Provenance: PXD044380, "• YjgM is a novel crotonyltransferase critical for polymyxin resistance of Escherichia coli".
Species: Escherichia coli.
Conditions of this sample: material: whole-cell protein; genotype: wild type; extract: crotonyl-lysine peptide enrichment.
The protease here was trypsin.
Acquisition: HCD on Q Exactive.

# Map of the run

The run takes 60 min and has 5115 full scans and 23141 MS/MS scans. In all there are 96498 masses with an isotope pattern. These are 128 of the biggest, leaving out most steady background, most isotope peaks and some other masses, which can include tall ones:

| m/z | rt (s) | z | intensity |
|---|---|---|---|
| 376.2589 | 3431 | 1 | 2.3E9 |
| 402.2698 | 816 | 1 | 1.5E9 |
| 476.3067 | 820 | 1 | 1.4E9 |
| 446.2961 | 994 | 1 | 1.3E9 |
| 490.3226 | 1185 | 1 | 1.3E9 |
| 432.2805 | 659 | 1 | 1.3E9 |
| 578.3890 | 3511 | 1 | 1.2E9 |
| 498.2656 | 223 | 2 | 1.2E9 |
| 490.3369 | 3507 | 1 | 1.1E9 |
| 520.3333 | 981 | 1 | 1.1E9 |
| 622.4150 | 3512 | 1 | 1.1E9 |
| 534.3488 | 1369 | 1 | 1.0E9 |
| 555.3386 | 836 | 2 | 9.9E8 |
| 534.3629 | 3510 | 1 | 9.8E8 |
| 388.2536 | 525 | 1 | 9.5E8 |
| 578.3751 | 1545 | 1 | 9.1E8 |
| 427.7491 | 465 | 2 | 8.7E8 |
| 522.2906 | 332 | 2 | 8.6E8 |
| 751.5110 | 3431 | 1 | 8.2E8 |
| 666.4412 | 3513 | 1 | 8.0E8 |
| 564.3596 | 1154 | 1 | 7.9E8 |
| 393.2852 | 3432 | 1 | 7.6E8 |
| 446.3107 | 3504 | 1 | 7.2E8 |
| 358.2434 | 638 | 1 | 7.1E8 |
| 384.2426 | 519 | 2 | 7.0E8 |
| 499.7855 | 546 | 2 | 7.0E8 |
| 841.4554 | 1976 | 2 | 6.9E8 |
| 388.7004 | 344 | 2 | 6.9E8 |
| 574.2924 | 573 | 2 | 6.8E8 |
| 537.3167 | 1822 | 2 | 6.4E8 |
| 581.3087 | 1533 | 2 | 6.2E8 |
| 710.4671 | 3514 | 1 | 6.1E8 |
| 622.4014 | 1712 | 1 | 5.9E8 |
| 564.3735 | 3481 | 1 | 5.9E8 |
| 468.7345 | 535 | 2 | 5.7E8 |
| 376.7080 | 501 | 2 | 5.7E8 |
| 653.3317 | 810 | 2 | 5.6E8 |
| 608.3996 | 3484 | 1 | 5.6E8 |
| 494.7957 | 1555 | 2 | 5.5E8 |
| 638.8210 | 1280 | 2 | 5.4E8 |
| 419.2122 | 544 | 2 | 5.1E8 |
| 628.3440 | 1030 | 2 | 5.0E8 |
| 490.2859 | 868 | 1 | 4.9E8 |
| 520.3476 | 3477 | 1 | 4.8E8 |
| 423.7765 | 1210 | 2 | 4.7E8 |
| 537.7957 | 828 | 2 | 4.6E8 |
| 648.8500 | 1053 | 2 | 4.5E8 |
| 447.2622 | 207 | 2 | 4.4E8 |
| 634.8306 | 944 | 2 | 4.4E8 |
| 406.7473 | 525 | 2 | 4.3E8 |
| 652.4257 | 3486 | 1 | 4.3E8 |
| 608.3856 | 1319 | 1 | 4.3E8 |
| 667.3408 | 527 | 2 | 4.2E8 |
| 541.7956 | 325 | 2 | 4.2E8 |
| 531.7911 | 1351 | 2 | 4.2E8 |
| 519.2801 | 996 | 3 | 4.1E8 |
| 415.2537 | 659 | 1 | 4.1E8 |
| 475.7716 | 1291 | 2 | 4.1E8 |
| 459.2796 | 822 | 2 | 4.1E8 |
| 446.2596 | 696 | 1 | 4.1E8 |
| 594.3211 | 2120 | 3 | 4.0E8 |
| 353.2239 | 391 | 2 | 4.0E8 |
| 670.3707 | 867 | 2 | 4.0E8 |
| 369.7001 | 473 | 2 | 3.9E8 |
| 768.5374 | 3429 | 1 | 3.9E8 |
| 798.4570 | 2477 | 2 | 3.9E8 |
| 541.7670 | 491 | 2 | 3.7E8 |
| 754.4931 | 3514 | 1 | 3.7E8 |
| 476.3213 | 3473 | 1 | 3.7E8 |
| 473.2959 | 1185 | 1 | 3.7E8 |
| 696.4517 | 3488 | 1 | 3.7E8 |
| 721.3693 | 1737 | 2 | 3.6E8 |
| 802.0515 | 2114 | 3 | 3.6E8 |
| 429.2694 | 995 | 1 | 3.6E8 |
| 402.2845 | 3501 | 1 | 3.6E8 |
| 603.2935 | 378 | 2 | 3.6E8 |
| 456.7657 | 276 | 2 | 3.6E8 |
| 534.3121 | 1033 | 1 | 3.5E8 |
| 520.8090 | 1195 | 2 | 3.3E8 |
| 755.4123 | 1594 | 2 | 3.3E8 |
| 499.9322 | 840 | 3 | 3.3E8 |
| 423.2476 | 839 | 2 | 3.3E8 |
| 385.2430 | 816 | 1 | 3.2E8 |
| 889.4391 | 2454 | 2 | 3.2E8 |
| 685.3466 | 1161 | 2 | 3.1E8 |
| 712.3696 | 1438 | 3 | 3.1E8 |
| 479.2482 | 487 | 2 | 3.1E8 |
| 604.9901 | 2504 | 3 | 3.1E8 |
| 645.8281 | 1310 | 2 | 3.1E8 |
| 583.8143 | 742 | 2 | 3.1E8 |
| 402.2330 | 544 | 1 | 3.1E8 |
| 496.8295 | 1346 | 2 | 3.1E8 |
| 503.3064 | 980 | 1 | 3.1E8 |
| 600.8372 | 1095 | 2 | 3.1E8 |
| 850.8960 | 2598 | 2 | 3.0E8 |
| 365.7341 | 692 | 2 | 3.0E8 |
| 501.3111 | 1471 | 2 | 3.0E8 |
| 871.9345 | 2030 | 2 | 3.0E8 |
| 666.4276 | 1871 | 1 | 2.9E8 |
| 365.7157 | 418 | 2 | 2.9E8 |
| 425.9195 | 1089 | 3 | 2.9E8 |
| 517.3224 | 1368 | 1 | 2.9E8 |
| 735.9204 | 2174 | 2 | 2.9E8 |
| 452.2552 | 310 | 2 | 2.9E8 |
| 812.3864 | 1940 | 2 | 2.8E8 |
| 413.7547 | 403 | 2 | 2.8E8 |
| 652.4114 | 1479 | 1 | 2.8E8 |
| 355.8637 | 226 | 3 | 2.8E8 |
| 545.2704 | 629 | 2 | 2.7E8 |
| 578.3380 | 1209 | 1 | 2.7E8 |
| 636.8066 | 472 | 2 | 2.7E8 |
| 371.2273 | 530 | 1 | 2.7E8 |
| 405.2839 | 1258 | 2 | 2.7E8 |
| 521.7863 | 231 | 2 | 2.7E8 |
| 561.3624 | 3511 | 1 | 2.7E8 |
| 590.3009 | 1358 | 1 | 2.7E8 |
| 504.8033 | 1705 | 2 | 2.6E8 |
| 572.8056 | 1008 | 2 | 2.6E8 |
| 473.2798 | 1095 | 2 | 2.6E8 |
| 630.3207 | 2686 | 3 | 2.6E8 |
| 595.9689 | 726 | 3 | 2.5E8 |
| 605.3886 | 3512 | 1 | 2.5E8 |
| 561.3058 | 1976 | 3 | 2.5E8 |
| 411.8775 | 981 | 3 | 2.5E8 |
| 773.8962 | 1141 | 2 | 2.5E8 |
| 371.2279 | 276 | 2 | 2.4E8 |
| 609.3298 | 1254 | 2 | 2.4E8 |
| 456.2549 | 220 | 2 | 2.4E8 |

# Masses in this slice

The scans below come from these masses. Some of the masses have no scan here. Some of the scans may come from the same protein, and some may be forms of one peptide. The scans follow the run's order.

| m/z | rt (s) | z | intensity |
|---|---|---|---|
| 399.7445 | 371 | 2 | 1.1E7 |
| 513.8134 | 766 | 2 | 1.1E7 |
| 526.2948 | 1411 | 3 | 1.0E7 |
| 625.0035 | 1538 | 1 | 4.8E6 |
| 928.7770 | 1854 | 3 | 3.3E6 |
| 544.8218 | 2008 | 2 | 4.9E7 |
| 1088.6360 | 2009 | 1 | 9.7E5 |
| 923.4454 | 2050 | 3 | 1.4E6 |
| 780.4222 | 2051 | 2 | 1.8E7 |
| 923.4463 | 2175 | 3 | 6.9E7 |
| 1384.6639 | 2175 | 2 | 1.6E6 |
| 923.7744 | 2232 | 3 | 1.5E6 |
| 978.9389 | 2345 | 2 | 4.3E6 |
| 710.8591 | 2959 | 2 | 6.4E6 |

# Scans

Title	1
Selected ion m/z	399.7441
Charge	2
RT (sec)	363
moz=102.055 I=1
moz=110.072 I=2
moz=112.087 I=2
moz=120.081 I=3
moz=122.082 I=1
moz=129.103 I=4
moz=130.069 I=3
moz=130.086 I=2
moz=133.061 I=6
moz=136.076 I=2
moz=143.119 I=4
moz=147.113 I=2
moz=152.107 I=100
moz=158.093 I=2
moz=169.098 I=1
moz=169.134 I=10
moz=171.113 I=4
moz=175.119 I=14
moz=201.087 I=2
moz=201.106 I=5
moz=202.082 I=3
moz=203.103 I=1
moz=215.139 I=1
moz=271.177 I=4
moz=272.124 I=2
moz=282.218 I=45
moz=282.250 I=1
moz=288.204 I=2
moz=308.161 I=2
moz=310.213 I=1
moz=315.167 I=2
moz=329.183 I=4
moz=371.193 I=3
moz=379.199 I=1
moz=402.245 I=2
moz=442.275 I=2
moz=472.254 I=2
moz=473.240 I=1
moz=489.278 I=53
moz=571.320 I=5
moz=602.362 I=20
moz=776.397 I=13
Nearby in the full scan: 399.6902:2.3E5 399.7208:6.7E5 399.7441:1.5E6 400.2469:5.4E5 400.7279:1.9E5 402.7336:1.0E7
Ion assignments:
| m/z | ion |
|---|---|
| 489.278 | y5 |
| 282.218 | a2 |
| 602.362 | y6 |
| 175.119 | y1 |
| 169.134 | a1 |
| 271.177 | y2-NH3 |
| 171.113 | GI internal |
| 143.119 | GI-CO internal |
| 202.082 | SGG internal |
| 402.245 | y4 |
| 472.254 | y5-NH3 |
| 288.204 | y2 |
| 315.167 | LSGG internal |
| 158.093 | y1-NH3 |
| 112.087 | imm. R-NH3 |
| 310.213 | b2 |
Putative peptide: K[Crotonyl]LSGGIR
Match confidence: secure
Source protein: ATP synthase subunit alpha (atpA, P0ABB2)

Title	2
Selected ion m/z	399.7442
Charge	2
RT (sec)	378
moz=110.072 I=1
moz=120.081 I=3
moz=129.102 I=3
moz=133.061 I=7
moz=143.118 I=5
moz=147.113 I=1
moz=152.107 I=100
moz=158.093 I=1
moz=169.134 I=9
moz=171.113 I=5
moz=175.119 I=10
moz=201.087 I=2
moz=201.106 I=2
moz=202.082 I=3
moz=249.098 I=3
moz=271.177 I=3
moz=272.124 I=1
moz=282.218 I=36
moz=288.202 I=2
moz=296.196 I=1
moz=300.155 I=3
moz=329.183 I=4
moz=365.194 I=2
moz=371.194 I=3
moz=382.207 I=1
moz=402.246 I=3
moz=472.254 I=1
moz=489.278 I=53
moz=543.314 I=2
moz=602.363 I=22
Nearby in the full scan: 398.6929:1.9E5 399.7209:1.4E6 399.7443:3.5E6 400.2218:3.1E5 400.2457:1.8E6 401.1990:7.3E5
Same precursor as scan 1 and at about the same time. The peaks in common include that scan's y1, y2, y4, y5 and y6.
Ion assignments:
| m/z | ion |
|---|---|
| 489.278 | y5 |
| 282.218 | a2 |
| 602.363 | y6 |
| 175.119 | y1 |
| 169.134 | a1 |
| 171.113 | GI internal |
| 143.118 | GI-CO internal |
| 402.246 | y4 |
| 202.082 | SGG internal |
| 271.177 | y2-NH3 |
| 288.202 | y2 |
| 158.093 | y1-NH3 |
| 472.254 | y5-NH3 |
Putative peptide: K[Crotonyl]LSGGIR
Match confidence: secure
Source protein: ATP synthase subunit alpha (atpA, P0ABB2)

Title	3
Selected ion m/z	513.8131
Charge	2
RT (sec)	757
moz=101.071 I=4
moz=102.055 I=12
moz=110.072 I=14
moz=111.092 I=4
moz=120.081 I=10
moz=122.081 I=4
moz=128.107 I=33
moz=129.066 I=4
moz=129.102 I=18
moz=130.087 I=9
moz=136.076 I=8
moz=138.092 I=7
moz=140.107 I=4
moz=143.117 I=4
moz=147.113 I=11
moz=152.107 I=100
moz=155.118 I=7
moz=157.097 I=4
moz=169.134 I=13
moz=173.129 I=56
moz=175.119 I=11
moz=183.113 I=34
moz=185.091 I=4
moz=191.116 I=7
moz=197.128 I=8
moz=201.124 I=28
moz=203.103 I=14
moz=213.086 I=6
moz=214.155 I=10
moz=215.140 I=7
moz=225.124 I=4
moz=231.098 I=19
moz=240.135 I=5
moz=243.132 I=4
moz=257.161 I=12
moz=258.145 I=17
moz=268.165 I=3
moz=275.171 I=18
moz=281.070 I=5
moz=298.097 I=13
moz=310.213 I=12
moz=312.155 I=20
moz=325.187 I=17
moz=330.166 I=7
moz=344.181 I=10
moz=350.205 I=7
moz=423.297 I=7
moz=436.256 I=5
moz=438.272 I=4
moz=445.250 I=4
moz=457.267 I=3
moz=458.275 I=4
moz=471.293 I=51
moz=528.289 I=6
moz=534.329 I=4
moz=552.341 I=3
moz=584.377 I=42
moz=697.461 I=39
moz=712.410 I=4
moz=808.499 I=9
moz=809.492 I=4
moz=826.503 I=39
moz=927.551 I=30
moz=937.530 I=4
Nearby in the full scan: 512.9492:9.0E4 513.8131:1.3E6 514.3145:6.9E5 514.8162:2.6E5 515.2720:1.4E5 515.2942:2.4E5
Ion assignments:
| m/z | ion |
|---|---|
| 173.129 | a2 |
| 471.293 | y3 |
| 584.377 | y4 |
| 697.461 | y5 |
| 826.503 | y6 |
| 183.113 | b2-H2O |
| 927.551 | y7 |
| 201.124 | b2 |
| 312.155 | b3-H2O |
| 231.098 | TE internal |
| 275.171 | y2 |
| 129.102 | y1-H2O |
| 258.145 | y2-NH3 |
| 325.187 | K[Crotonyl]Q internal |
| 203.103 | TE-CO internal |
| 310.213 | LK[Crotonyl] internal |
| 257.161 | y2-H2O |
| 102.055 | imm. E |
| 147.113 | y1 |
| 344.181 | TEL internal |
| 808.499 | y6-H2O |
| 130.087 | y1-NH3 |
| 330.166 | b3 |
| 215.140 | EL-CO internal |
| 423.297 | LLK[Crotonyl] internal |
| 213.086 | TE-H2O internal |
| 101.071 | imm. Q |
| 243.132 | EL internal |
| 438.272 | LK[Crotonyl]Q internal |
| 225.124 | EL-H2O internal |
| 457.267 | TELL internal |
| 552.341 | ELLK[Crotonyl] internal |
Putative peptide: VTELLK[Crotonyl]QK
Match confidence: secure
Source protein: ATP synthase subunit alpha (atpA, P0ABB2)

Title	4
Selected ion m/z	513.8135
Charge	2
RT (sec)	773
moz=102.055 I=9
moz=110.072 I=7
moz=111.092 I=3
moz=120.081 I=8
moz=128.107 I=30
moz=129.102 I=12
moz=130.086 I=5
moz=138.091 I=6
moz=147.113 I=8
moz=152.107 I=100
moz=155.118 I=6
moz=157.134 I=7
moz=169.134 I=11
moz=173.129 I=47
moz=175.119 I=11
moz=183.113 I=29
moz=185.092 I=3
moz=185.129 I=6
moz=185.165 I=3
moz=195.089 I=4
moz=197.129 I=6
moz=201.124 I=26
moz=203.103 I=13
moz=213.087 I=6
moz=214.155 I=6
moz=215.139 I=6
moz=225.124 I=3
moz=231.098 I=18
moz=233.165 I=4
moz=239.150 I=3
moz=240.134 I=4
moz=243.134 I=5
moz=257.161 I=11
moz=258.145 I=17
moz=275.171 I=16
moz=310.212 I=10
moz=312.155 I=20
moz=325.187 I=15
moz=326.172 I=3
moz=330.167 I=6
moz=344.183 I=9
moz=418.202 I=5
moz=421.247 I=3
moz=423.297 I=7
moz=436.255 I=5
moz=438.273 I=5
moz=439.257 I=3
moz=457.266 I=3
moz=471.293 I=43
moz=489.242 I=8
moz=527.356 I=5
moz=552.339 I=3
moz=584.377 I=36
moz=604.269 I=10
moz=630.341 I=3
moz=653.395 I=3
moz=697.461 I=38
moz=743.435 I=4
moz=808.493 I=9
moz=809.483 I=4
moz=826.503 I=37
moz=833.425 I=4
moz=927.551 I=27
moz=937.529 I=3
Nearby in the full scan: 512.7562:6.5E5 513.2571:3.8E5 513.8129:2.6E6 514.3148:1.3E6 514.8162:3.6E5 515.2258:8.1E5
The same precursor as scan 3 and at about the same time. Recurring here: that scan's b3, y1, y2, y3, y4, y5, y6 and y7.
Ion assignments:
| m/z | ion |
|---|---|
| 173.129 | a2 |
| 471.293 | y3 |
| 697.461 | y5 |
| 826.503 | y6 |
| 584.377 | y4 |
| 183.113 | b2-H2O |
| 927.551 | y7 |
| 201.124 | b2 |
| 312.155 | b3-H2O |
| 231.098 | TE internal |
| 258.145 | y2-NH3 |
| 275.171 | y2 |
| 325.187 | K[Crotonyl]Q internal |
| 203.103 | TE-CO internal |
| 129.102 | y1-H2O |
| 257.161 | y2-H2O |
| 310.212 | LK[Crotonyl] internal |
| 808.493 | y6-H2O |
| 102.055 | imm. E |
| 344.183 | TEL internal |
| 147.113 | y1 |
| 423.297 | LLK[Crotonyl] internal |
| 330.167 | b3 |
| 215.139 | EL-CO internal |
| 213.087 | TE-H2O internal |
| 130.086 | y1-NH3 |
| 438.273 | LK[Crotonyl]Q internal |
| 243.134 | EL internal |
| 809.483 | y6-NH3 |
| 457.266 | TELL internal |
| 225.124 | EL-H2O internal |
| 326.172 | TEL-H2O internal |
| 552.339 | ELLK[Crotonyl] internal |
Putative peptide: VTELLK[Crotonyl]QK
Match confidence: secure
Source protein: ATP synthase subunit alpha (atpA, P0ABB2)

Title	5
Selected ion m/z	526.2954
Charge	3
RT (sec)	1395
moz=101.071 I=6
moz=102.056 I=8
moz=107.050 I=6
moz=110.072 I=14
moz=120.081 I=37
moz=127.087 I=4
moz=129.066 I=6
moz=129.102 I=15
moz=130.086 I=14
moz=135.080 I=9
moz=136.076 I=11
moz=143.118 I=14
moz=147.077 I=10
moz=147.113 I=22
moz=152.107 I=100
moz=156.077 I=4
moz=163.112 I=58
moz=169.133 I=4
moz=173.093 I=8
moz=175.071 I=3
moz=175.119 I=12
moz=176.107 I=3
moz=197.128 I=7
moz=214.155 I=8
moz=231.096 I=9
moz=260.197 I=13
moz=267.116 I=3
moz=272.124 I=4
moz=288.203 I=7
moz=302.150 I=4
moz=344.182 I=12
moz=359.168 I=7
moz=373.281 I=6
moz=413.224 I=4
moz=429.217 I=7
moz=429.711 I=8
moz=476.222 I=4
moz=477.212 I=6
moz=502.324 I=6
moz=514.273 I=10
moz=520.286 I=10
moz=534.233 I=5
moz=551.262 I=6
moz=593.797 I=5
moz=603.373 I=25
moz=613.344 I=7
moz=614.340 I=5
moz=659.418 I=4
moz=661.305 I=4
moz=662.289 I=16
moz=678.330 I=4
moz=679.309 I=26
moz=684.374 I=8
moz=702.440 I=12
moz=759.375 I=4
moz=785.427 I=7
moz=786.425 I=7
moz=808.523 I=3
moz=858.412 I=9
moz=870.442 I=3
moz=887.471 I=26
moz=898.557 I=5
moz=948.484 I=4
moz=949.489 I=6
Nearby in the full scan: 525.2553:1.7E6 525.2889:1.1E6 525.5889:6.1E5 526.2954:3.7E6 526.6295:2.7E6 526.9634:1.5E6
Ion assignments:
| m/z | ion |
|---|---|
| 603.373 | y5 |
| 147.113 | y1 |
| 662.289 | b6-NH3 |
| 129.102 | y1-H2O |
| 110.072 | imm. H |
| 130.086 | y1-NH3 |
| 260.197 | y2 |
| 702.440 | y6 |
| 344.182 | TEL internal |
| 858.412 | b7-NH3 |
| 102.056 | imm. E |
| 214.155 | a2 |
| 429.711 | b7-NH3^2+ |
| 429.217 | b7-H2O^2+ |
| 373.281 | y3 |
| 551.262 | b5 |
| 477.212 | b4-NH3 |
| 101.071 | a1 |
| 502.324 | y4 |
| 898.557 | y7 |
| 534.233 | b5-NH3 |
| 593.797 | b10-H2O^2+ |
| 661.305 | b6-H2O |
| 476.222 | b4-H2O |
Putative peptide: QLDHGQK[Crotonyl]VTELLK
Match confidence: secure
Source protein: ATP synthase subunit alpha (atpA, P0ABB2)
Likely co-fragmented peptide: SSFTAMYTAVTTHR (3+, m/z 524.92): b2 175.071, y1 175.119, y3 413.224, y4 514.273, y5 613.344, y7 785.427, y8 948.484

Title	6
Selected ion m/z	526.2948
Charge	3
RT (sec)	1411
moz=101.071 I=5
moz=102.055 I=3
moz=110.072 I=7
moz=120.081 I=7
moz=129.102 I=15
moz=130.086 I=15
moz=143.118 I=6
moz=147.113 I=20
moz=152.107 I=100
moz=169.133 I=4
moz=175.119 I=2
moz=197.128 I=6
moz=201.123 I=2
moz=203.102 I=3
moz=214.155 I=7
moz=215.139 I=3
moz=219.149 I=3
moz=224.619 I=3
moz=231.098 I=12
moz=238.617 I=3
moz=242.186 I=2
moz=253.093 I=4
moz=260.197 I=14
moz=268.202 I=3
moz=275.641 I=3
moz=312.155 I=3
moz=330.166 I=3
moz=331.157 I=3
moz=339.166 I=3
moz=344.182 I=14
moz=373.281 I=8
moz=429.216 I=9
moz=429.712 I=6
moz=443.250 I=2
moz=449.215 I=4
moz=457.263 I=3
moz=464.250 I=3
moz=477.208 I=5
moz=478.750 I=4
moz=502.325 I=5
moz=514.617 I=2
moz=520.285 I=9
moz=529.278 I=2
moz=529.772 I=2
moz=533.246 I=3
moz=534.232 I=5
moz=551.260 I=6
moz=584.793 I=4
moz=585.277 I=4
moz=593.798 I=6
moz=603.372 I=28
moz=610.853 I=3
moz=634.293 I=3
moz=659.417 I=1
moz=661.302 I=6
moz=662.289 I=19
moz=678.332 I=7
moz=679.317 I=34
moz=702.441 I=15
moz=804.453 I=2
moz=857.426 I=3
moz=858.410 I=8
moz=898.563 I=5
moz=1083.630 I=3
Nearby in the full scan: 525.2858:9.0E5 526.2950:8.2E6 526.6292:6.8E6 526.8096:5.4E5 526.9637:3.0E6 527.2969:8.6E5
Same precursor as scan 5 and at about the same time. Recurring here: that scan's b5, y1, y2, y3, y4, y5, y6 and y7.
Ion assignments:
| m/z | ion |
|---|---|
| 679.317 | b6 |
| 603.372 | y5 |
| 147.113 | y1 |
| 662.289 | b6-NH3 |
| 129.102 | y1-H2O |
| 702.441 | y6 |
| 130.086 | y1-NH3 |
| 344.182 | TEL internal |
| 260.197 | y2 |
| 231.098 | TE internal |
| 429.216 | b7-H2O^2+ |
| 373.281 | y3 |
| 858.410 | b7-NH3 |
| 110.072 | imm. H |
| 214.155 | a2 |
| 429.712 | b7-NH3^2+ |
| 551.260 | b5 |
| 593.798 | b10-H2O^2+ |
| 661.302 | b6-H2O |
| 534.232 | b5-NH3 |
| 101.071 | a1 |
| 502.325 | y4 |
| 898.563 | y7 |
| 477.208 | b4-NH3 |
| 253.093 | DH internal |
| 478.750 | b8-H2O^2+ |
| 203.102 | TE-CO internal |
| 330.166 | VTE internal |
| 339.166 | b3-H2O |
| 857.426 | b7-H2O |
| 312.155 | VTE-H2O internal |
| 331.157 | b6-H2O^2+ |
| 533.246 | b5-H2O |
| 610.853 | y10^2+ |
| 102.055 | imm. E |
| 457.263 | TELL internal |
| 238.617 | b4-H2O^2+ |
| 443.250 | VTEL internal |
| 529.772 | b9-NH3^2+ |
| 529.278 | b9-H2O^2+ |
| 242.186 | y2-H2O |
| 201.123 | VT internal |
Putative peptide: QLDHGQK[Crotonyl]VTELLK
Match confidence: secure
Source protein: ATP synthase subunit alpha (atpA, P0ABB2)

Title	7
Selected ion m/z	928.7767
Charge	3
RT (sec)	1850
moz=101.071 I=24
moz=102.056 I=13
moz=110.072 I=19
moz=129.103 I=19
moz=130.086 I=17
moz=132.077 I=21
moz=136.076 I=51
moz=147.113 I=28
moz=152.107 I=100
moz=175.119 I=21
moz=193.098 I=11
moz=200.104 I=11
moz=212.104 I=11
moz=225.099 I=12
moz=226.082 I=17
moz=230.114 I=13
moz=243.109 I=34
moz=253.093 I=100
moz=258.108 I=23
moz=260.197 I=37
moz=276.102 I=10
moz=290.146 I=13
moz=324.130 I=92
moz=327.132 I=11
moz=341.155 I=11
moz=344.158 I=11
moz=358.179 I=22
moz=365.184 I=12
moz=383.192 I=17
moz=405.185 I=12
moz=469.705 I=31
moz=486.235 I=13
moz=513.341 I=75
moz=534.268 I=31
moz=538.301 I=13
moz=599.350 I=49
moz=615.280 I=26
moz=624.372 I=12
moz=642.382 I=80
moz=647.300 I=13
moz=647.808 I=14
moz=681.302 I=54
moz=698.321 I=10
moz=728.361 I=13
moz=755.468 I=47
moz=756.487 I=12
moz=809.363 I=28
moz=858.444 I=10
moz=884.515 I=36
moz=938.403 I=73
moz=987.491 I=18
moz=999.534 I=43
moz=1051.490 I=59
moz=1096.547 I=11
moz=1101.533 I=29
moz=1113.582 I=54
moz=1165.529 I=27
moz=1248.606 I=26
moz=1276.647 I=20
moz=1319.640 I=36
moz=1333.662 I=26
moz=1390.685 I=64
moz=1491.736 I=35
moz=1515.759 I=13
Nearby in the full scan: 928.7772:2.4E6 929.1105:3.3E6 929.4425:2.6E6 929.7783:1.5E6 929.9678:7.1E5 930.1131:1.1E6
Ion assignments:
| m/z | ion |
|---|---|
| 253.093 | b2 |
| 324.130 | b3 |
| 642.382 | y5 |
| 513.341 | y4 |
| 938.403 | b8 |
| 1390.685 | y12 |
| 1051.490 | b9 |
| 1113.582 | y9 |
| 681.302 | b6 |
| 136.076 | imm. Y |
| 755.468 | y6 |
| 999.534 | y8 |
| 260.197 | y2 |
| 884.515 | y7 |
| 1491.736 | y13 |
| 243.109 | NQ internal |
| 469.705 | b8^2+ |
| 534.268 | b5 |
| 1101.533 | b10-CH4SO |
| 147.113 | y1 |
| 809.363 | b7 |
| 1165.529 | b10 |
| 615.280 | PLM[Oxidation]QE internal |
| 1333.662 | y11 |
| 101.071 | imm. Q |
| 258.108 | QE internal |
| 358.179 | PLM[Oxidation] internal |
| 1276.647 | y10 |
| 129.103 | y1-H2O |
| 110.072 | imm. H |
| 987.491 | b9-CH4SO |
| 383.192 | EGK[Crotonyl] internal |
| 130.086 | y1-NH3 |
| 647.808 | b11^2+ 13C |
| 102.056 | imm. E |
| 230.114 | QT internal |
| 647.300 | b11^2+ |
| 728.361 | PLM[Oxidation]QEI internal |
| 486.235 | PLM[Oxidation]Q internal |
| 225.099 | a2 |
| 624.372 | y5-H2O |
| 405.185 | b7^2+ |
| 365.184 | EGK[Crotonyl]-H2O internal |
| 212.104 | QT-H2O internal |
| 344.158 | NQT internal |
| 341.155 | b6^2+ |
| 1096.547 | y9-NH3 |
| 276.102 | M[Oxidation]Q internal |
Putative peptide: DHAPLM[Oxidation]QEINQTGGYNDEIEGK[Crotonyl]LK
Match confidence: secure
Source protein: ATP synthase subunit alpha (atpA, P0ABB2)

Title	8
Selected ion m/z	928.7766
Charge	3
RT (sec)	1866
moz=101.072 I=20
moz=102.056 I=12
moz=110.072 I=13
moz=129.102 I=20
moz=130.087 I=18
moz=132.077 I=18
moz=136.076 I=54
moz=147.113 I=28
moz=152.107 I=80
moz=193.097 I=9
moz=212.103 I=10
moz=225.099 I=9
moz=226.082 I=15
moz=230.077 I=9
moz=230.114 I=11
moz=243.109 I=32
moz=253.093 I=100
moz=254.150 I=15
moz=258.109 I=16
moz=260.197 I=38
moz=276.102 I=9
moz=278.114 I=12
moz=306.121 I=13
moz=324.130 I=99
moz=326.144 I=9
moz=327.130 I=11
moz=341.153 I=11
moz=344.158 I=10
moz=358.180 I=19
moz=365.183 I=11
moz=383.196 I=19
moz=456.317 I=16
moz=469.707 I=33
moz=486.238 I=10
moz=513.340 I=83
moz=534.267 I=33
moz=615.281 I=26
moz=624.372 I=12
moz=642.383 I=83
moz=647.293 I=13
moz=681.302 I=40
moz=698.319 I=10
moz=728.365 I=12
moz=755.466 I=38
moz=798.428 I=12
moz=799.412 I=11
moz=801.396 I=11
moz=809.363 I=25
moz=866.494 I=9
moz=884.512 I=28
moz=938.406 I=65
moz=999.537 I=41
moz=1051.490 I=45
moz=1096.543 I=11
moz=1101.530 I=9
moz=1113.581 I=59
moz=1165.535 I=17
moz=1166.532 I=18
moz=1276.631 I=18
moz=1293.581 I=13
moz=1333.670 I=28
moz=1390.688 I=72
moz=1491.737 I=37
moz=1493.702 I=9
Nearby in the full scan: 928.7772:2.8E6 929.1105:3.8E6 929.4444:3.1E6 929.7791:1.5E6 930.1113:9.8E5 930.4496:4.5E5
The same precursor as scan 7 and at about the same time. The peaks in common include that scan's y6, y7, y8, y9, y10, y11, y12 and y13.
Ion assignments:
| m/z | ion |
|---|---|
| 253.093 | b2 |
| 324.130 | b3 |
| 513.340 | y4 |
| 642.383 | y5 |
| 1390.688 | y12 |
| 938.406 | b8 |
| 1113.581 | y9 |
| 136.076 | imm. Y |
| 1051.490 | b9 |
| 999.537 | y8 |
| 681.302 | b6 |
| 755.466 | y6 |
| 260.197 | y2 |
| 1491.737 | y13 |
| 534.267 | b5 |
| 469.707 | b8^2+ |
| 243.109 | NQ internal |
| 884.512 | y7 |
| 147.113 | y1 |
| 1333.670 | y11 |
| 615.281 | PLM[Oxidation]QE internal |
| 809.363 | b7 |
| 129.102 | y1-H2O |
| 101.072 | imm. Q |
| 383.196 | EGK[Crotonyl] internal |
| 358.180 | PLM[Oxidation] internal |
| 130.087 | y1-NH3 |
| 1276.631 | y10 |
| 1166.532 | b10 13C |
| 1165.535 | b10 |
| 456.317 | y3 |
| 258.109 | QE internal |
| 254.150 | GK[Crotonyl] internal |
| 647.293 | b11^2+ |
| 1293.581 | b11 |
| 306.121 | b3-H2O |
| 110.072 | imm. H |
| 102.056 | imm. E |
| 624.372 | y5-H2O |
| 728.365 | PLM[Oxidation]QEI internal |
| 278.114 | YN internal |
| 801.396 | y14-H2O^2+ |
| 341.153 | b6^2+ |
| 365.183 | EGK[Crotonyl]-H2O internal |
| 230.114 | QT internal |
| 1096.543 | y9-NH3 |
| 344.158 | NQT internal |
| 486.238 | PLM[Oxidation]Q internal |
| 212.103 | QT-H2O internal |
| 1101.530 | b10-CH4SO |
| 225.099 | a2 |
| 230.077 | ND internal |
| 326.144 | NQT-H2O internal |
| 866.494 | y7-H2O |
| 276.102 | M[Oxidation]Q internal |
Putative peptide: DHAPLM[Oxidation]QEINQTGGYNDEIEGK[Crotonyl]LK
Match confidence: secure
Source protein: ATP synthase subunit alpha (atpA, P0ABB2)

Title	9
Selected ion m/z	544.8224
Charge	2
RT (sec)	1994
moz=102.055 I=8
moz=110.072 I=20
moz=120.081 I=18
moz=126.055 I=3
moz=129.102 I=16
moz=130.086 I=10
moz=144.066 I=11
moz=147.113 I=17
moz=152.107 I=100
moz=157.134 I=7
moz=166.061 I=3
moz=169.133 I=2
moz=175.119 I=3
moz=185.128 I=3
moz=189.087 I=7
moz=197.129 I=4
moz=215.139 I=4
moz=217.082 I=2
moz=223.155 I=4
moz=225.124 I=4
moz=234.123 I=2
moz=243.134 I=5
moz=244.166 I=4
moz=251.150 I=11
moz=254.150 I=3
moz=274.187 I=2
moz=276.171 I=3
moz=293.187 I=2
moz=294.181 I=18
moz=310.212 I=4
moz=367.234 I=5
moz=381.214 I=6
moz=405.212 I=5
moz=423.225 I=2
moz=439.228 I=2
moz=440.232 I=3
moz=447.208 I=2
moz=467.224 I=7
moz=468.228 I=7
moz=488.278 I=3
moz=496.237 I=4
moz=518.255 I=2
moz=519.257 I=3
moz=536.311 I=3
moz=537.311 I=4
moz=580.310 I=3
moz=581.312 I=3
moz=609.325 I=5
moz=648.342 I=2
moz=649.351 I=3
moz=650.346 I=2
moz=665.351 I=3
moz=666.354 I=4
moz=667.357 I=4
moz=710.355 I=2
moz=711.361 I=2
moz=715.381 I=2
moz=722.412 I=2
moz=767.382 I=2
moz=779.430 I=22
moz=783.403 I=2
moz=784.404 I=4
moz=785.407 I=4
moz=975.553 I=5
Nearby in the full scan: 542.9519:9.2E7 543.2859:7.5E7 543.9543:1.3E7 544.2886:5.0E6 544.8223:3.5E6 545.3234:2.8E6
Ion assignments:
| m/z | ion |
|---|---|
| 779.430 | y7 |
| 294.181 | y2 |
| 120.081 | imm. F |
| 147.113 | y1 |
| 129.102 | y1-H2O |
| 130.086 | y1-NH3 |
| 381.214 | y3 |
| 367.234 | b3 |
| 975.553 | y8 |
| 609.325 | y5 |
| 310.212 | b2 |
| 496.237 | y4 |
| 276.171 | y2-H2O |
| 536.311 | precursor-NH3^2+ |
| 488.278 | y8^2+ |
| 293.187 | b2-NH3 |
| 722.412 | y6 |
Putative peptide: LK[Crotonyl]GILDSFK
Match confidence: secure
Source protein: ATP synthase subunit alpha (atpA, P0ABB2)

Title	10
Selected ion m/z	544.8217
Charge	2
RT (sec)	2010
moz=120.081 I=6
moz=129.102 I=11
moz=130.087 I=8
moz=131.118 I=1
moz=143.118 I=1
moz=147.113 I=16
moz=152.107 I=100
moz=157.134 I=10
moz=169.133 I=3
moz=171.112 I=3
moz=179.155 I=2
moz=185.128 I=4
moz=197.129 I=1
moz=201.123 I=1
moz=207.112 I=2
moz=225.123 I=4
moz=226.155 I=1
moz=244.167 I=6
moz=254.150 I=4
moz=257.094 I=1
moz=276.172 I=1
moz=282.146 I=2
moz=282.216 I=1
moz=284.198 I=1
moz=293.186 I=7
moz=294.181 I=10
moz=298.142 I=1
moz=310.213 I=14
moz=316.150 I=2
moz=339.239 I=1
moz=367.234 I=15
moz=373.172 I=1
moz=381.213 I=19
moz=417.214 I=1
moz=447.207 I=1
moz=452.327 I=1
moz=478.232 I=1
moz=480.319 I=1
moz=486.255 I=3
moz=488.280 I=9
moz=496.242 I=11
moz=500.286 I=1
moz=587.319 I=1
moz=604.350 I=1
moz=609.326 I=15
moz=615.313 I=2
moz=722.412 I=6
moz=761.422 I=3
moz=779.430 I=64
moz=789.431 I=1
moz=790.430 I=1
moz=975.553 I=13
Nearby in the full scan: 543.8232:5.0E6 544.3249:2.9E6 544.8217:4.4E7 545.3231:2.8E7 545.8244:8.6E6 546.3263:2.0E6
Same precursor as scan 9 and at about the same time. Shared peaks include scan 9's y2, y3, y4, y5, y6, y7, y8 and y8^2+.
Ion assignments:
| m/z | ion |
|---|---|
| 779.430 | y7 |
| 381.213 | y3 |
| 147.113 | y1 |
| 367.234 | b3 |
| 609.326 | y5 |
| 310.213 | b2 |
| 975.553 | y8 |
| 496.242 | y4 |
| 129.102 | y1-H2O |
| 294.181 | y2 |
| 488.280 | y8^2+ |
| 130.087 | y1-NH3 |
| 293.186 | b2-NH3 |
| 120.081 | imm. F |
| 722.412 | y6 |
| 254.150 | K[Crotonyl]G internal |
| 761.422 | y7-H2O |
| 171.112 | GI internal |
| 316.150 | LDS internal |
| 339.239 | a3 |
| 480.319 | b4 |
| 143.118 | GI-CO internal |
| 226.155 | K[Crotonyl]G-CO internal |
| 298.142 | LDS-H2O internal |
| 284.198 | GIL internal |
| 276.172 | y2-H2O |
| 282.216 | a2 |
| 452.327 | a4 |
| 478.232 | y4-H2O |
Putative peptide: LK[Crotonyl]GILDSFK
Match confidence: secure
Source protein: ATP synthase subunit alpha (atpA, P0ABB2)

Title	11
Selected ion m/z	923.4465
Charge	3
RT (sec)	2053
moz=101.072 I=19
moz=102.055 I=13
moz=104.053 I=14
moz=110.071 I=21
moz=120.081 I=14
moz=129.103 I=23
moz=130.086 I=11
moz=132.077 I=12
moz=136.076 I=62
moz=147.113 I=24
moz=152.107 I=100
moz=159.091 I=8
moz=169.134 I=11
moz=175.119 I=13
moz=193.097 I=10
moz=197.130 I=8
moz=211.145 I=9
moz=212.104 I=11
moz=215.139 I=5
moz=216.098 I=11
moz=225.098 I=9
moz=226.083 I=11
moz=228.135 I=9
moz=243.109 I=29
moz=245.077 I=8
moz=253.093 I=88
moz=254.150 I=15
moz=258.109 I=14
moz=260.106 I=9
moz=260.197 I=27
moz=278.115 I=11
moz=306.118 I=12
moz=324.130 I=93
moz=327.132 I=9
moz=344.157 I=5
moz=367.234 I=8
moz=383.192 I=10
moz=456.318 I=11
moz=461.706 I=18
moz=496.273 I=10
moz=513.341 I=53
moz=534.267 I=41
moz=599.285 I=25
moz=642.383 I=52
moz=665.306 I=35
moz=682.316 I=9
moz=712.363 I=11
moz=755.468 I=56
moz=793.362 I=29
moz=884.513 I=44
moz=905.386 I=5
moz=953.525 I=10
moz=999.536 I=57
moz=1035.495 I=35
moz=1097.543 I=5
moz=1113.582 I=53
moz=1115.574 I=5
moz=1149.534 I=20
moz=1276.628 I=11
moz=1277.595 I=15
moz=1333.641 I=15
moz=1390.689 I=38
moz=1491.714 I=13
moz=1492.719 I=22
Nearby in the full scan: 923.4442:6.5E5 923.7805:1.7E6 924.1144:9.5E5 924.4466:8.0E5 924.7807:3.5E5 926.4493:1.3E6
Relative to scan 8, the neutral mass is about 15.99 Da lighter. Recurring here: scan 8's y3, y4, y5, y6, y7, y8, y9 and y12. Shifted by that mass, divided by the ion's charge: scan 8's b6 to 665.306, b7 to 793.362, b8^2+ to 461.706, b9 to 1035.495, b10 to 1149.534.
Ion assignments:
| m/z | ion |
|---|---|
| 324.130 | b3 |
| 253.093 | b2 |
| 136.076 | imm. Y |
| 999.536 | y8 |
| 755.468 | y6 |
| 513.341 | y4 |
| 1113.582 | y9 |
| 642.383 | y5 |
| 884.513 | y7 |
| 534.267 | b5 |
| 1390.689 | y12 |
| 1035.495 | b9 |
| 665.306 | b6 |
| 243.109 | NQ internal |
| 793.362 | b7 |
| 260.197 | y2 |
| 599.285 | PLMQE internal |
| 147.113 | y1 |
| 129.103 | y1-H2O |
| 110.071 | imm. H |
| 1149.534 | b10 |
| 101.072 | imm. Q |
| 461.706 | b8^2+ |
| 1277.595 | b11 |
| 254.150 | GK[Crotonyl] internal |
| 104.053 | imm. M |
| 258.109 | QE internal |
| 102.055 | imm. E |
| 306.118 | b3-H2O |
| 456.318 | y3 |
| 278.115 | YN internal |
| 130.086 | y1-NH3 |
| 216.098 | TGG internal |
| 383.192 | EGK[Crotonyl] internal |
| 496.273 | IEGK[Crotonyl] internal |
| 228.135 | IN internal |
| 225.098 | a2 |
| 260.106 | MQ internal |
| 211.145 | PL internal |
| 245.077 | DE internal |
| 367.234 | GK[Crotonyl]L internal |
| 344.157 | NQT internal |
| 905.386 | b8-NH3 |
Putative peptide: DHAPLMQEINQTGGYNDEIEGK[Crotonyl]LK
Match confidence: secure
Source protein: ATP synthase subunit alpha (atpA, P0ABB2)

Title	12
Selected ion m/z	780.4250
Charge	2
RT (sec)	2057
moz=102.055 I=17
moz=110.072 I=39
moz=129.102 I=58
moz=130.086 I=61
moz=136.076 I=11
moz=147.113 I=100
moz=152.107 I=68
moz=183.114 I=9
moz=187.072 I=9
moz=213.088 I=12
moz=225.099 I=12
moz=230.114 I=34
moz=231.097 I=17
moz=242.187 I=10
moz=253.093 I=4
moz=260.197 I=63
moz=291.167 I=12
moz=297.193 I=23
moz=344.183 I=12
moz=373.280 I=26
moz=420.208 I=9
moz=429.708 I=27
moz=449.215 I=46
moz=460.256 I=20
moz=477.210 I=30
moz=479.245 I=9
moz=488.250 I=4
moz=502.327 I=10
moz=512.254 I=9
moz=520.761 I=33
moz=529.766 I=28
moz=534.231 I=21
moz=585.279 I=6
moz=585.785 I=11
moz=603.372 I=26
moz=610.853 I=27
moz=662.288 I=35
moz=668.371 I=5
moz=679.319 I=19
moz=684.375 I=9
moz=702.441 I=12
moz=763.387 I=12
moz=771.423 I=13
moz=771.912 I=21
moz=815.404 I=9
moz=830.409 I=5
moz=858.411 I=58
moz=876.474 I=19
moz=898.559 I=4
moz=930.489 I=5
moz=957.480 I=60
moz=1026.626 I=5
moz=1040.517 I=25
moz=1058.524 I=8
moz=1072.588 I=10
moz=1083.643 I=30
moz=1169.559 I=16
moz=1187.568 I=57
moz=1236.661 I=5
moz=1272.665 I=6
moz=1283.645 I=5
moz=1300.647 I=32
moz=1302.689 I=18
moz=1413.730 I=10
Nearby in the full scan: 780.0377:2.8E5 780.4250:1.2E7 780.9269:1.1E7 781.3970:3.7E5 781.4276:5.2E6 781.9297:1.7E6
Compared with scan 6, this peptide measures about 17.03 Da lighter. The peaks in common include scan 6's y1, y2, y3, y4, y5, y6, y7 and y10^2+. Shifted by that mass: scan 6's b5 to 534.231, b6 to 662.288.
Ion assignments:
| m/z | ion |
|---|---|
| 147.113 | y1 |
| 260.197 | y2 |
| 130.086 | y1-NH3 |
| 957.480 | b8 |
| 129.102 | y1-H2O |
| 858.411 | b7 |
| 1187.568 | b10 |
| 449.215 | a4 |
| 110.072 | imm. H |
| 662.288 | b6 |
| 520.761 | b9-H2O^2+ |
| 1300.647 | b11 |
| 1083.643 | y9 |
| 477.210 | b4 |
| 529.766 | b9^2+ |
| 429.708 | b7^2+ |
| 610.853 | y10^2+ |
| 603.372 | y5 |
| 373.280 | y3 |
| 1040.517 | b9-H2O |
| 534.231 | b5 |
| 771.912 | precursor-NH3^2+ |
| 102.055 | imm. E |
| 231.097 | TE internal |
| 1169.559 | b10-H2O |
| 771.423 | precursor-H2O^2+ |
| 702.441 | y6 |
| 225.099 | DH-CO internal |
| 344.183 | TEL internal |
| 213.088 | TE-H2O internal |
| 242.187 | y2-H2O |
| 502.327 | y4 |
| 1413.730 | b12 |
| 479.245 | b8^2+ |
| 1058.524 | b9 |
| 1272.665 | a11 |
| 585.279 | b10-H2O^2+ |
| 668.371 | y11^2+ |
| 1026.626 | y8 |
| 253.093 | DH internal |
| 898.559 | y7 |
Putative peptide: [Gln->pyro-Glu]-QLDHGQK[Crotonyl]VTELLK
Match confidence: secure
Source protein: ATP synthase subunit alpha (atpA, P0ABB2)

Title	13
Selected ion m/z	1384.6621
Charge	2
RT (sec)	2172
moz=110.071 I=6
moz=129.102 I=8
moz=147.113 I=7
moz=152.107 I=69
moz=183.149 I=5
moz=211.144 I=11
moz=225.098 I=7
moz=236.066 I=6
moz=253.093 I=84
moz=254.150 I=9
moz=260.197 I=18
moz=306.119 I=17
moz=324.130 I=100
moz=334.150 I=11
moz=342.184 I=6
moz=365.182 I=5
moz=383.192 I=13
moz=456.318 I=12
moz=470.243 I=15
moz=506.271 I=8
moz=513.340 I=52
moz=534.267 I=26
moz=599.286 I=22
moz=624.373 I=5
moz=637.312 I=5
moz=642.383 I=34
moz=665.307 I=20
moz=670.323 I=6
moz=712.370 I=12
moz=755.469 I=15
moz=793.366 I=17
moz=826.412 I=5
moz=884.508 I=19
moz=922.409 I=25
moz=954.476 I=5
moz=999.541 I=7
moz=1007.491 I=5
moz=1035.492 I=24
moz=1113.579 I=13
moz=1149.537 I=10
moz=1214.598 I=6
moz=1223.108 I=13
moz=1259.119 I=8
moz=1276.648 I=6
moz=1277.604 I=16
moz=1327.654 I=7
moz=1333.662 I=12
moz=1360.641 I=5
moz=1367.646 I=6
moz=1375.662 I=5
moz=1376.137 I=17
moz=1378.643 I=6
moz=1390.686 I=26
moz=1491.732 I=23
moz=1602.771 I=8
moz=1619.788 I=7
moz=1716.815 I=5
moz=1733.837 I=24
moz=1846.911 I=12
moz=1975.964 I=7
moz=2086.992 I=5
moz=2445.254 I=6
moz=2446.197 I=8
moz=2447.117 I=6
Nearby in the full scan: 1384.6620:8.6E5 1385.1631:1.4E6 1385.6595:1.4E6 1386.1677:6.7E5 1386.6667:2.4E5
The same neutral mass as scan 11, in a different charge state, but 2 min later. Shared peaks include that scan's y3, y4, y5, y6, y7, y8, y9 and y12.
Ion assignments:
| m/z | ion |
|---|---|
| 324.130 | b3 |
| 253.093 | b2 |
| 513.340 | y4 |
| 642.383 | y5 |
| 534.267 | b5 |
| 1390.686 | y12 |
| 922.409 | b8 |
| 1035.492 | b9 |
| 1733.837 | y15 |
| 1491.732 | y13 |
| 599.286 | PLMQE internal |
| 665.307 | b6 |
| 884.508 | y7 |
| 260.197 | y2 |
| 793.366 | b7 |
| 306.119 | b3-H2O |
| 1277.604 | b11 |
| 755.469 | y6 |
| 470.243 | PLMQ internal |
| 383.192 | EGK[Crotonyl] internal |
| 1113.579 | y9 |
| 1223.108 | y21^2+ |
| 712.370 | PLMQEI internal |
| 1846.911 | y16 |
| 456.318 | y3 |
| 1333.662 | y11 |
| 211.144 | PL internal |
| 1149.537 | b10 |
| 254.150 | GK[Crotonyl] internal |
| 1602.771 | y14-NH3 |
| 506.271 | a5 |
| 129.102 | y1-H2O |
| 999.541 | y8 |
| 1975.964 | y17 |
| 147.113 | y1 |
| 1619.788 | y14 |
| 225.098 | a2 |
| 1276.648 | y10 |
| 1378.643 | b12 |
| 1214.598 | y21-NH3^2+ |
| 110.071 | imm. H |
| 342.184 | PLM internal |
| 1375.662 | precursor-H2O^2+ |
| 365.182 | EGK[Crotonyl]-H2O internal |
| 637.312 | a6 |
| 1716.815 | y15-NH3 |
| 624.373 | y5-H2O |
| 2086.992 | y18-NH3 |
| 183.149 | PL-CO internal |
| 1360.641 | b12-H2O |
Putative peptide: DHAPLMQEINQTGGYNDEIEGK[Crotonyl]LK
Match confidence: secure
Source protein: ATP synthase subunit alpha (atpA, P0ABB2)

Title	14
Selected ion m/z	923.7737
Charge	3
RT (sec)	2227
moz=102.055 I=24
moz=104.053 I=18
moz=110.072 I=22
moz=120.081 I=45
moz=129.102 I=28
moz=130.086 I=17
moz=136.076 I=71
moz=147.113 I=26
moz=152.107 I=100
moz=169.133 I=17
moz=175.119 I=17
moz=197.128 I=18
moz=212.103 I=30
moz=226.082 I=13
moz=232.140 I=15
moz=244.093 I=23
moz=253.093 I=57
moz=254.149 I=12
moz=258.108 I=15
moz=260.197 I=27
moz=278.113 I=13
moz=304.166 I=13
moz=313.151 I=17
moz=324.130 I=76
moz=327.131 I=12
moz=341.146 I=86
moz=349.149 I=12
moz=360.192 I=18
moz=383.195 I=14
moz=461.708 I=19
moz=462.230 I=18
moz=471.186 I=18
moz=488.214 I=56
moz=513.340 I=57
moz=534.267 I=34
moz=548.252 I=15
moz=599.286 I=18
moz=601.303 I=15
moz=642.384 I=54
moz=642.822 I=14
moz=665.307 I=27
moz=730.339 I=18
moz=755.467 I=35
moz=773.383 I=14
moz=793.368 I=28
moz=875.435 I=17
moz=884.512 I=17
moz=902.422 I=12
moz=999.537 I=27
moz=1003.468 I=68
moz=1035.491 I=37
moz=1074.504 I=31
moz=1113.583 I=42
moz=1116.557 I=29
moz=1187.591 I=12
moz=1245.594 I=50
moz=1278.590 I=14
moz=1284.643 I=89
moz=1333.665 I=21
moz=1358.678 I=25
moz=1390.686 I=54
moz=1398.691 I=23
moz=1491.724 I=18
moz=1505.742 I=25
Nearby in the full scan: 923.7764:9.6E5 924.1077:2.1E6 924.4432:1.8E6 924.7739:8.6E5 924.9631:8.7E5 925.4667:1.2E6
Against scan 11, the neutral mass is about 0.98 Da heavier. Shared peaks include scan 11's y2, y4, y5, y6, y7, y8, y9 and y12. Moved by the same mass: scan 11's b11 to 1278.590.
Ion assignments:
| m/z | ion |
|---|---|
| 324.130 | b3 |
| 136.076 | imm. Y |
| 513.340 | y4 |
| 253.093 | b2 |
| 642.384 | y5 |
| 1390.686 | y12 |
| 1113.583 | y9 |
| 1035.491 | b9 |
| 755.467 | y6 |
| 534.267 | b5 |
| 129.102 | y1-H2O |
| 793.368 | b7 |
| 999.537 | y8 |
| 665.307 | b6 |
| 260.197 | y2 |
| 147.113 | y1 |
| 102.055 | imm. E |
| 244.093 | N[Deamidated]Q internal |
| 110.072 | imm. H |
| 1333.665 | y11 |
| 461.708 | b8^2+ |
| 599.286 | PLMQE internal |
| 104.053 | imm. M |
| 1491.724 | y13 |
| 130.086 | y1-NH3 |
| 884.512 | y7 |
| 258.108 | QE internal |
| 1278.590 | b11 |
| 383.195 | EGK[Crotonyl] internal |
| 278.113 | YN internal |
| 254.149 | GK[Crotonyl] internal |
Putative peptide: DHAPLMQEIN[Deamidated]QTGGYNDEIEGK[Crotonyl]LK
Match confidence: uncertain
Not ruled out: DHAPLMQEINQ[Deamidated]TGGYNDEIEGK[Crotonyl]LK - outside chance; DHAPLMQEINQTGGYNDEIEGK[Crotonyl]LK picked at isotope +1 - outside chance
Deamidation and a 13C precursor both add about 1 Da.
Source protein: ATP synthase subunit alpha (atpA, P0ABB2)

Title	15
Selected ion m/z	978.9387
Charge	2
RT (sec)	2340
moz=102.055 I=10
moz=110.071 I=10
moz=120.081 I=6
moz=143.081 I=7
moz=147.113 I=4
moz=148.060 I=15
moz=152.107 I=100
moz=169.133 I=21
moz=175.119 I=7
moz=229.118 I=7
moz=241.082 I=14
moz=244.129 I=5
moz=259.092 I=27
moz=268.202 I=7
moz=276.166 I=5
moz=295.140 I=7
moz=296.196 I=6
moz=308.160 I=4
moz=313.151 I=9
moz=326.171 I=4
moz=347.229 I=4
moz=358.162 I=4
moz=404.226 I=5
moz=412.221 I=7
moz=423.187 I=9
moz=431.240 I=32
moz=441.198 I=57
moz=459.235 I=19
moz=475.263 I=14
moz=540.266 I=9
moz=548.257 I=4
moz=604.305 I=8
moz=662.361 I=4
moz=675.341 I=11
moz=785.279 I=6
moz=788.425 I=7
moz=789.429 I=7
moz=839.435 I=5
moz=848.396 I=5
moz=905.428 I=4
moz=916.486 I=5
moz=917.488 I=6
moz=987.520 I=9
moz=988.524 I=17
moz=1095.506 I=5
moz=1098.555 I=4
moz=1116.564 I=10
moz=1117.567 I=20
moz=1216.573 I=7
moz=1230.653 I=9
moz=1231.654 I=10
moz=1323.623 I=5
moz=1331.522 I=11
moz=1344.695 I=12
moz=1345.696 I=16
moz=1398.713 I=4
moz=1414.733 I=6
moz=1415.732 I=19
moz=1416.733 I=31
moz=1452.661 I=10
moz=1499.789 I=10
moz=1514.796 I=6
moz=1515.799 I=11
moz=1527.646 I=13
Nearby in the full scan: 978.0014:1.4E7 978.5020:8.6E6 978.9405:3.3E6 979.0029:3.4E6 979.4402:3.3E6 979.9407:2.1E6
Ion assignments: no ion series assigned
Putative peptide: no reliable match

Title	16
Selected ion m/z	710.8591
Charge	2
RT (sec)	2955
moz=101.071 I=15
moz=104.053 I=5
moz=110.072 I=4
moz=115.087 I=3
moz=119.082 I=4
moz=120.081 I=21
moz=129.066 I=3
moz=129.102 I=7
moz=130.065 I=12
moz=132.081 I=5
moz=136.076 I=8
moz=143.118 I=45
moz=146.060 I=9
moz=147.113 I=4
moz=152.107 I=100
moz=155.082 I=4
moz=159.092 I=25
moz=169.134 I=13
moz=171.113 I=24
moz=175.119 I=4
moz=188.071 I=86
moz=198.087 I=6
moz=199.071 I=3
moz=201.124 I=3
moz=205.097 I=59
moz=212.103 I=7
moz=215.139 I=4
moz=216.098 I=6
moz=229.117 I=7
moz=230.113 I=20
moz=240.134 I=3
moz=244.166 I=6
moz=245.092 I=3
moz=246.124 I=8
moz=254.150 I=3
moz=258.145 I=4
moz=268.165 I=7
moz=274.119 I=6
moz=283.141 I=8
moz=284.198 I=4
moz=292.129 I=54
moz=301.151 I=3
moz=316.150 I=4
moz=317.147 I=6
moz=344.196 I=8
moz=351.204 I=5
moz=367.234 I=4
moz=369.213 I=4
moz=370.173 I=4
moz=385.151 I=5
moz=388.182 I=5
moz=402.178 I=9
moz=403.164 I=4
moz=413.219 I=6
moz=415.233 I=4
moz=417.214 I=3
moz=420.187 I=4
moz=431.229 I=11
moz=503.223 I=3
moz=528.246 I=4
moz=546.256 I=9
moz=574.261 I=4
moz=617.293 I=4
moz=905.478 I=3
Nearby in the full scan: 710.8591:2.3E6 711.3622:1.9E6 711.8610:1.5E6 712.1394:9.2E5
Ion assignments:
| m/z | ion |
|---|---|
| 205.097 | y1 |
| 292.129 | y2 |
| 143.118 | a2 |
| 159.092 | imm. W |
| 171.113 | b2 |
| 120.081 | imm. F |
| 101.071 | imm. Q |
| 431.229 | SFK[Crotonyl] internal |
| 402.178 | y3-H2O |
| 546.256 | DSFK[Crotonyl] internal |
| 283.141 | ATQ-H2O internal |
| 317.147 | TQS internal |
| 274.119 | y2-H2O |
| 413.219 | SFK[Crotonyl]-H2O internal |
| 351.204 | K[Crotonyl]AT-H2O internal |
| 388.182 | ATQS internal |
| 574.261 | y5-H2O |
| 369.213 | K[Crotonyl]AT internal |
| 415.233 | FK[Crotonyl]A internal |
| 403.164 | y3-NH3 |
| 316.150 | LDS internal |
| 284.198 | b3 |
| 617.293 | y10-NH3^2+ |
| 420.187 | y3 |
| 503.223 | y4-H2O |
| 301.151 | ATQ internal |
Putative peptide: GILDSFK[Crotonyl]ATQSW
Match confidence: probable
Source protein: ATP synthase subunit alpha (atpA, P0ABB2)

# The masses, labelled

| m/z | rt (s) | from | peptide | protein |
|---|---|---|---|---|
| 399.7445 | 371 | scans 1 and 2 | K[Crotonyl]LSGGIR | atpA |
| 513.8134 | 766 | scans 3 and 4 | VTELLK[Crotonyl]QK | atpA |
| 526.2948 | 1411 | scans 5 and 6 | QLDHGQK[Crotonyl]VTELLK | atpA |
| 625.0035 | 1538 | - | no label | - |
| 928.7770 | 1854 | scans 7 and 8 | DHAPLM[Oxidation]QEINQTGGYNDEIEGK[Crotonyl]LK | atpA |
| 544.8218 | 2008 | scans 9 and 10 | LK[Crotonyl]GILDSFK | atpA |
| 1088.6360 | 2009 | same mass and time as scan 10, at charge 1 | LK[Crotonyl]GILDSFK | atpA |
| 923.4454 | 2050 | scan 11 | DHAPLMQEINQTGGYNDEIEGK[Crotonyl]LK | atpA |
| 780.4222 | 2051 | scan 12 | [Gln->pyro-Glu]-QLDHGQK[Crotonyl]VTELLK | atpA |
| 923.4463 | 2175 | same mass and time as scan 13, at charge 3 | DHAPLMQEINQTGGYNDEIEGK[Crotonyl]LK | atpA |
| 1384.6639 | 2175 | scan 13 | DHAPLMQEINQTGGYNDEIEGK[Crotonyl]LK | atpA |
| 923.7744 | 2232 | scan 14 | DHAPLMQEIN[Deamidated]QTGGYNDEIEGK[Crotonyl]LK (uncertain) | atpA |
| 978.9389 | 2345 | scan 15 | no label | - |
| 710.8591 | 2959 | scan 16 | GILDSFK[Crotonyl]ATQSW | atpA |

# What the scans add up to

- Scans 1, 2, 3, 4, 5, 6, 7, 8, 9, 10, 11, 12, 13, 14 and 16: 6 peptides of ATP synthase subunit alpha (atpA, P0ABB2). These scans cover residues 388-394, 420-434 and 478-513 of its 513 residues.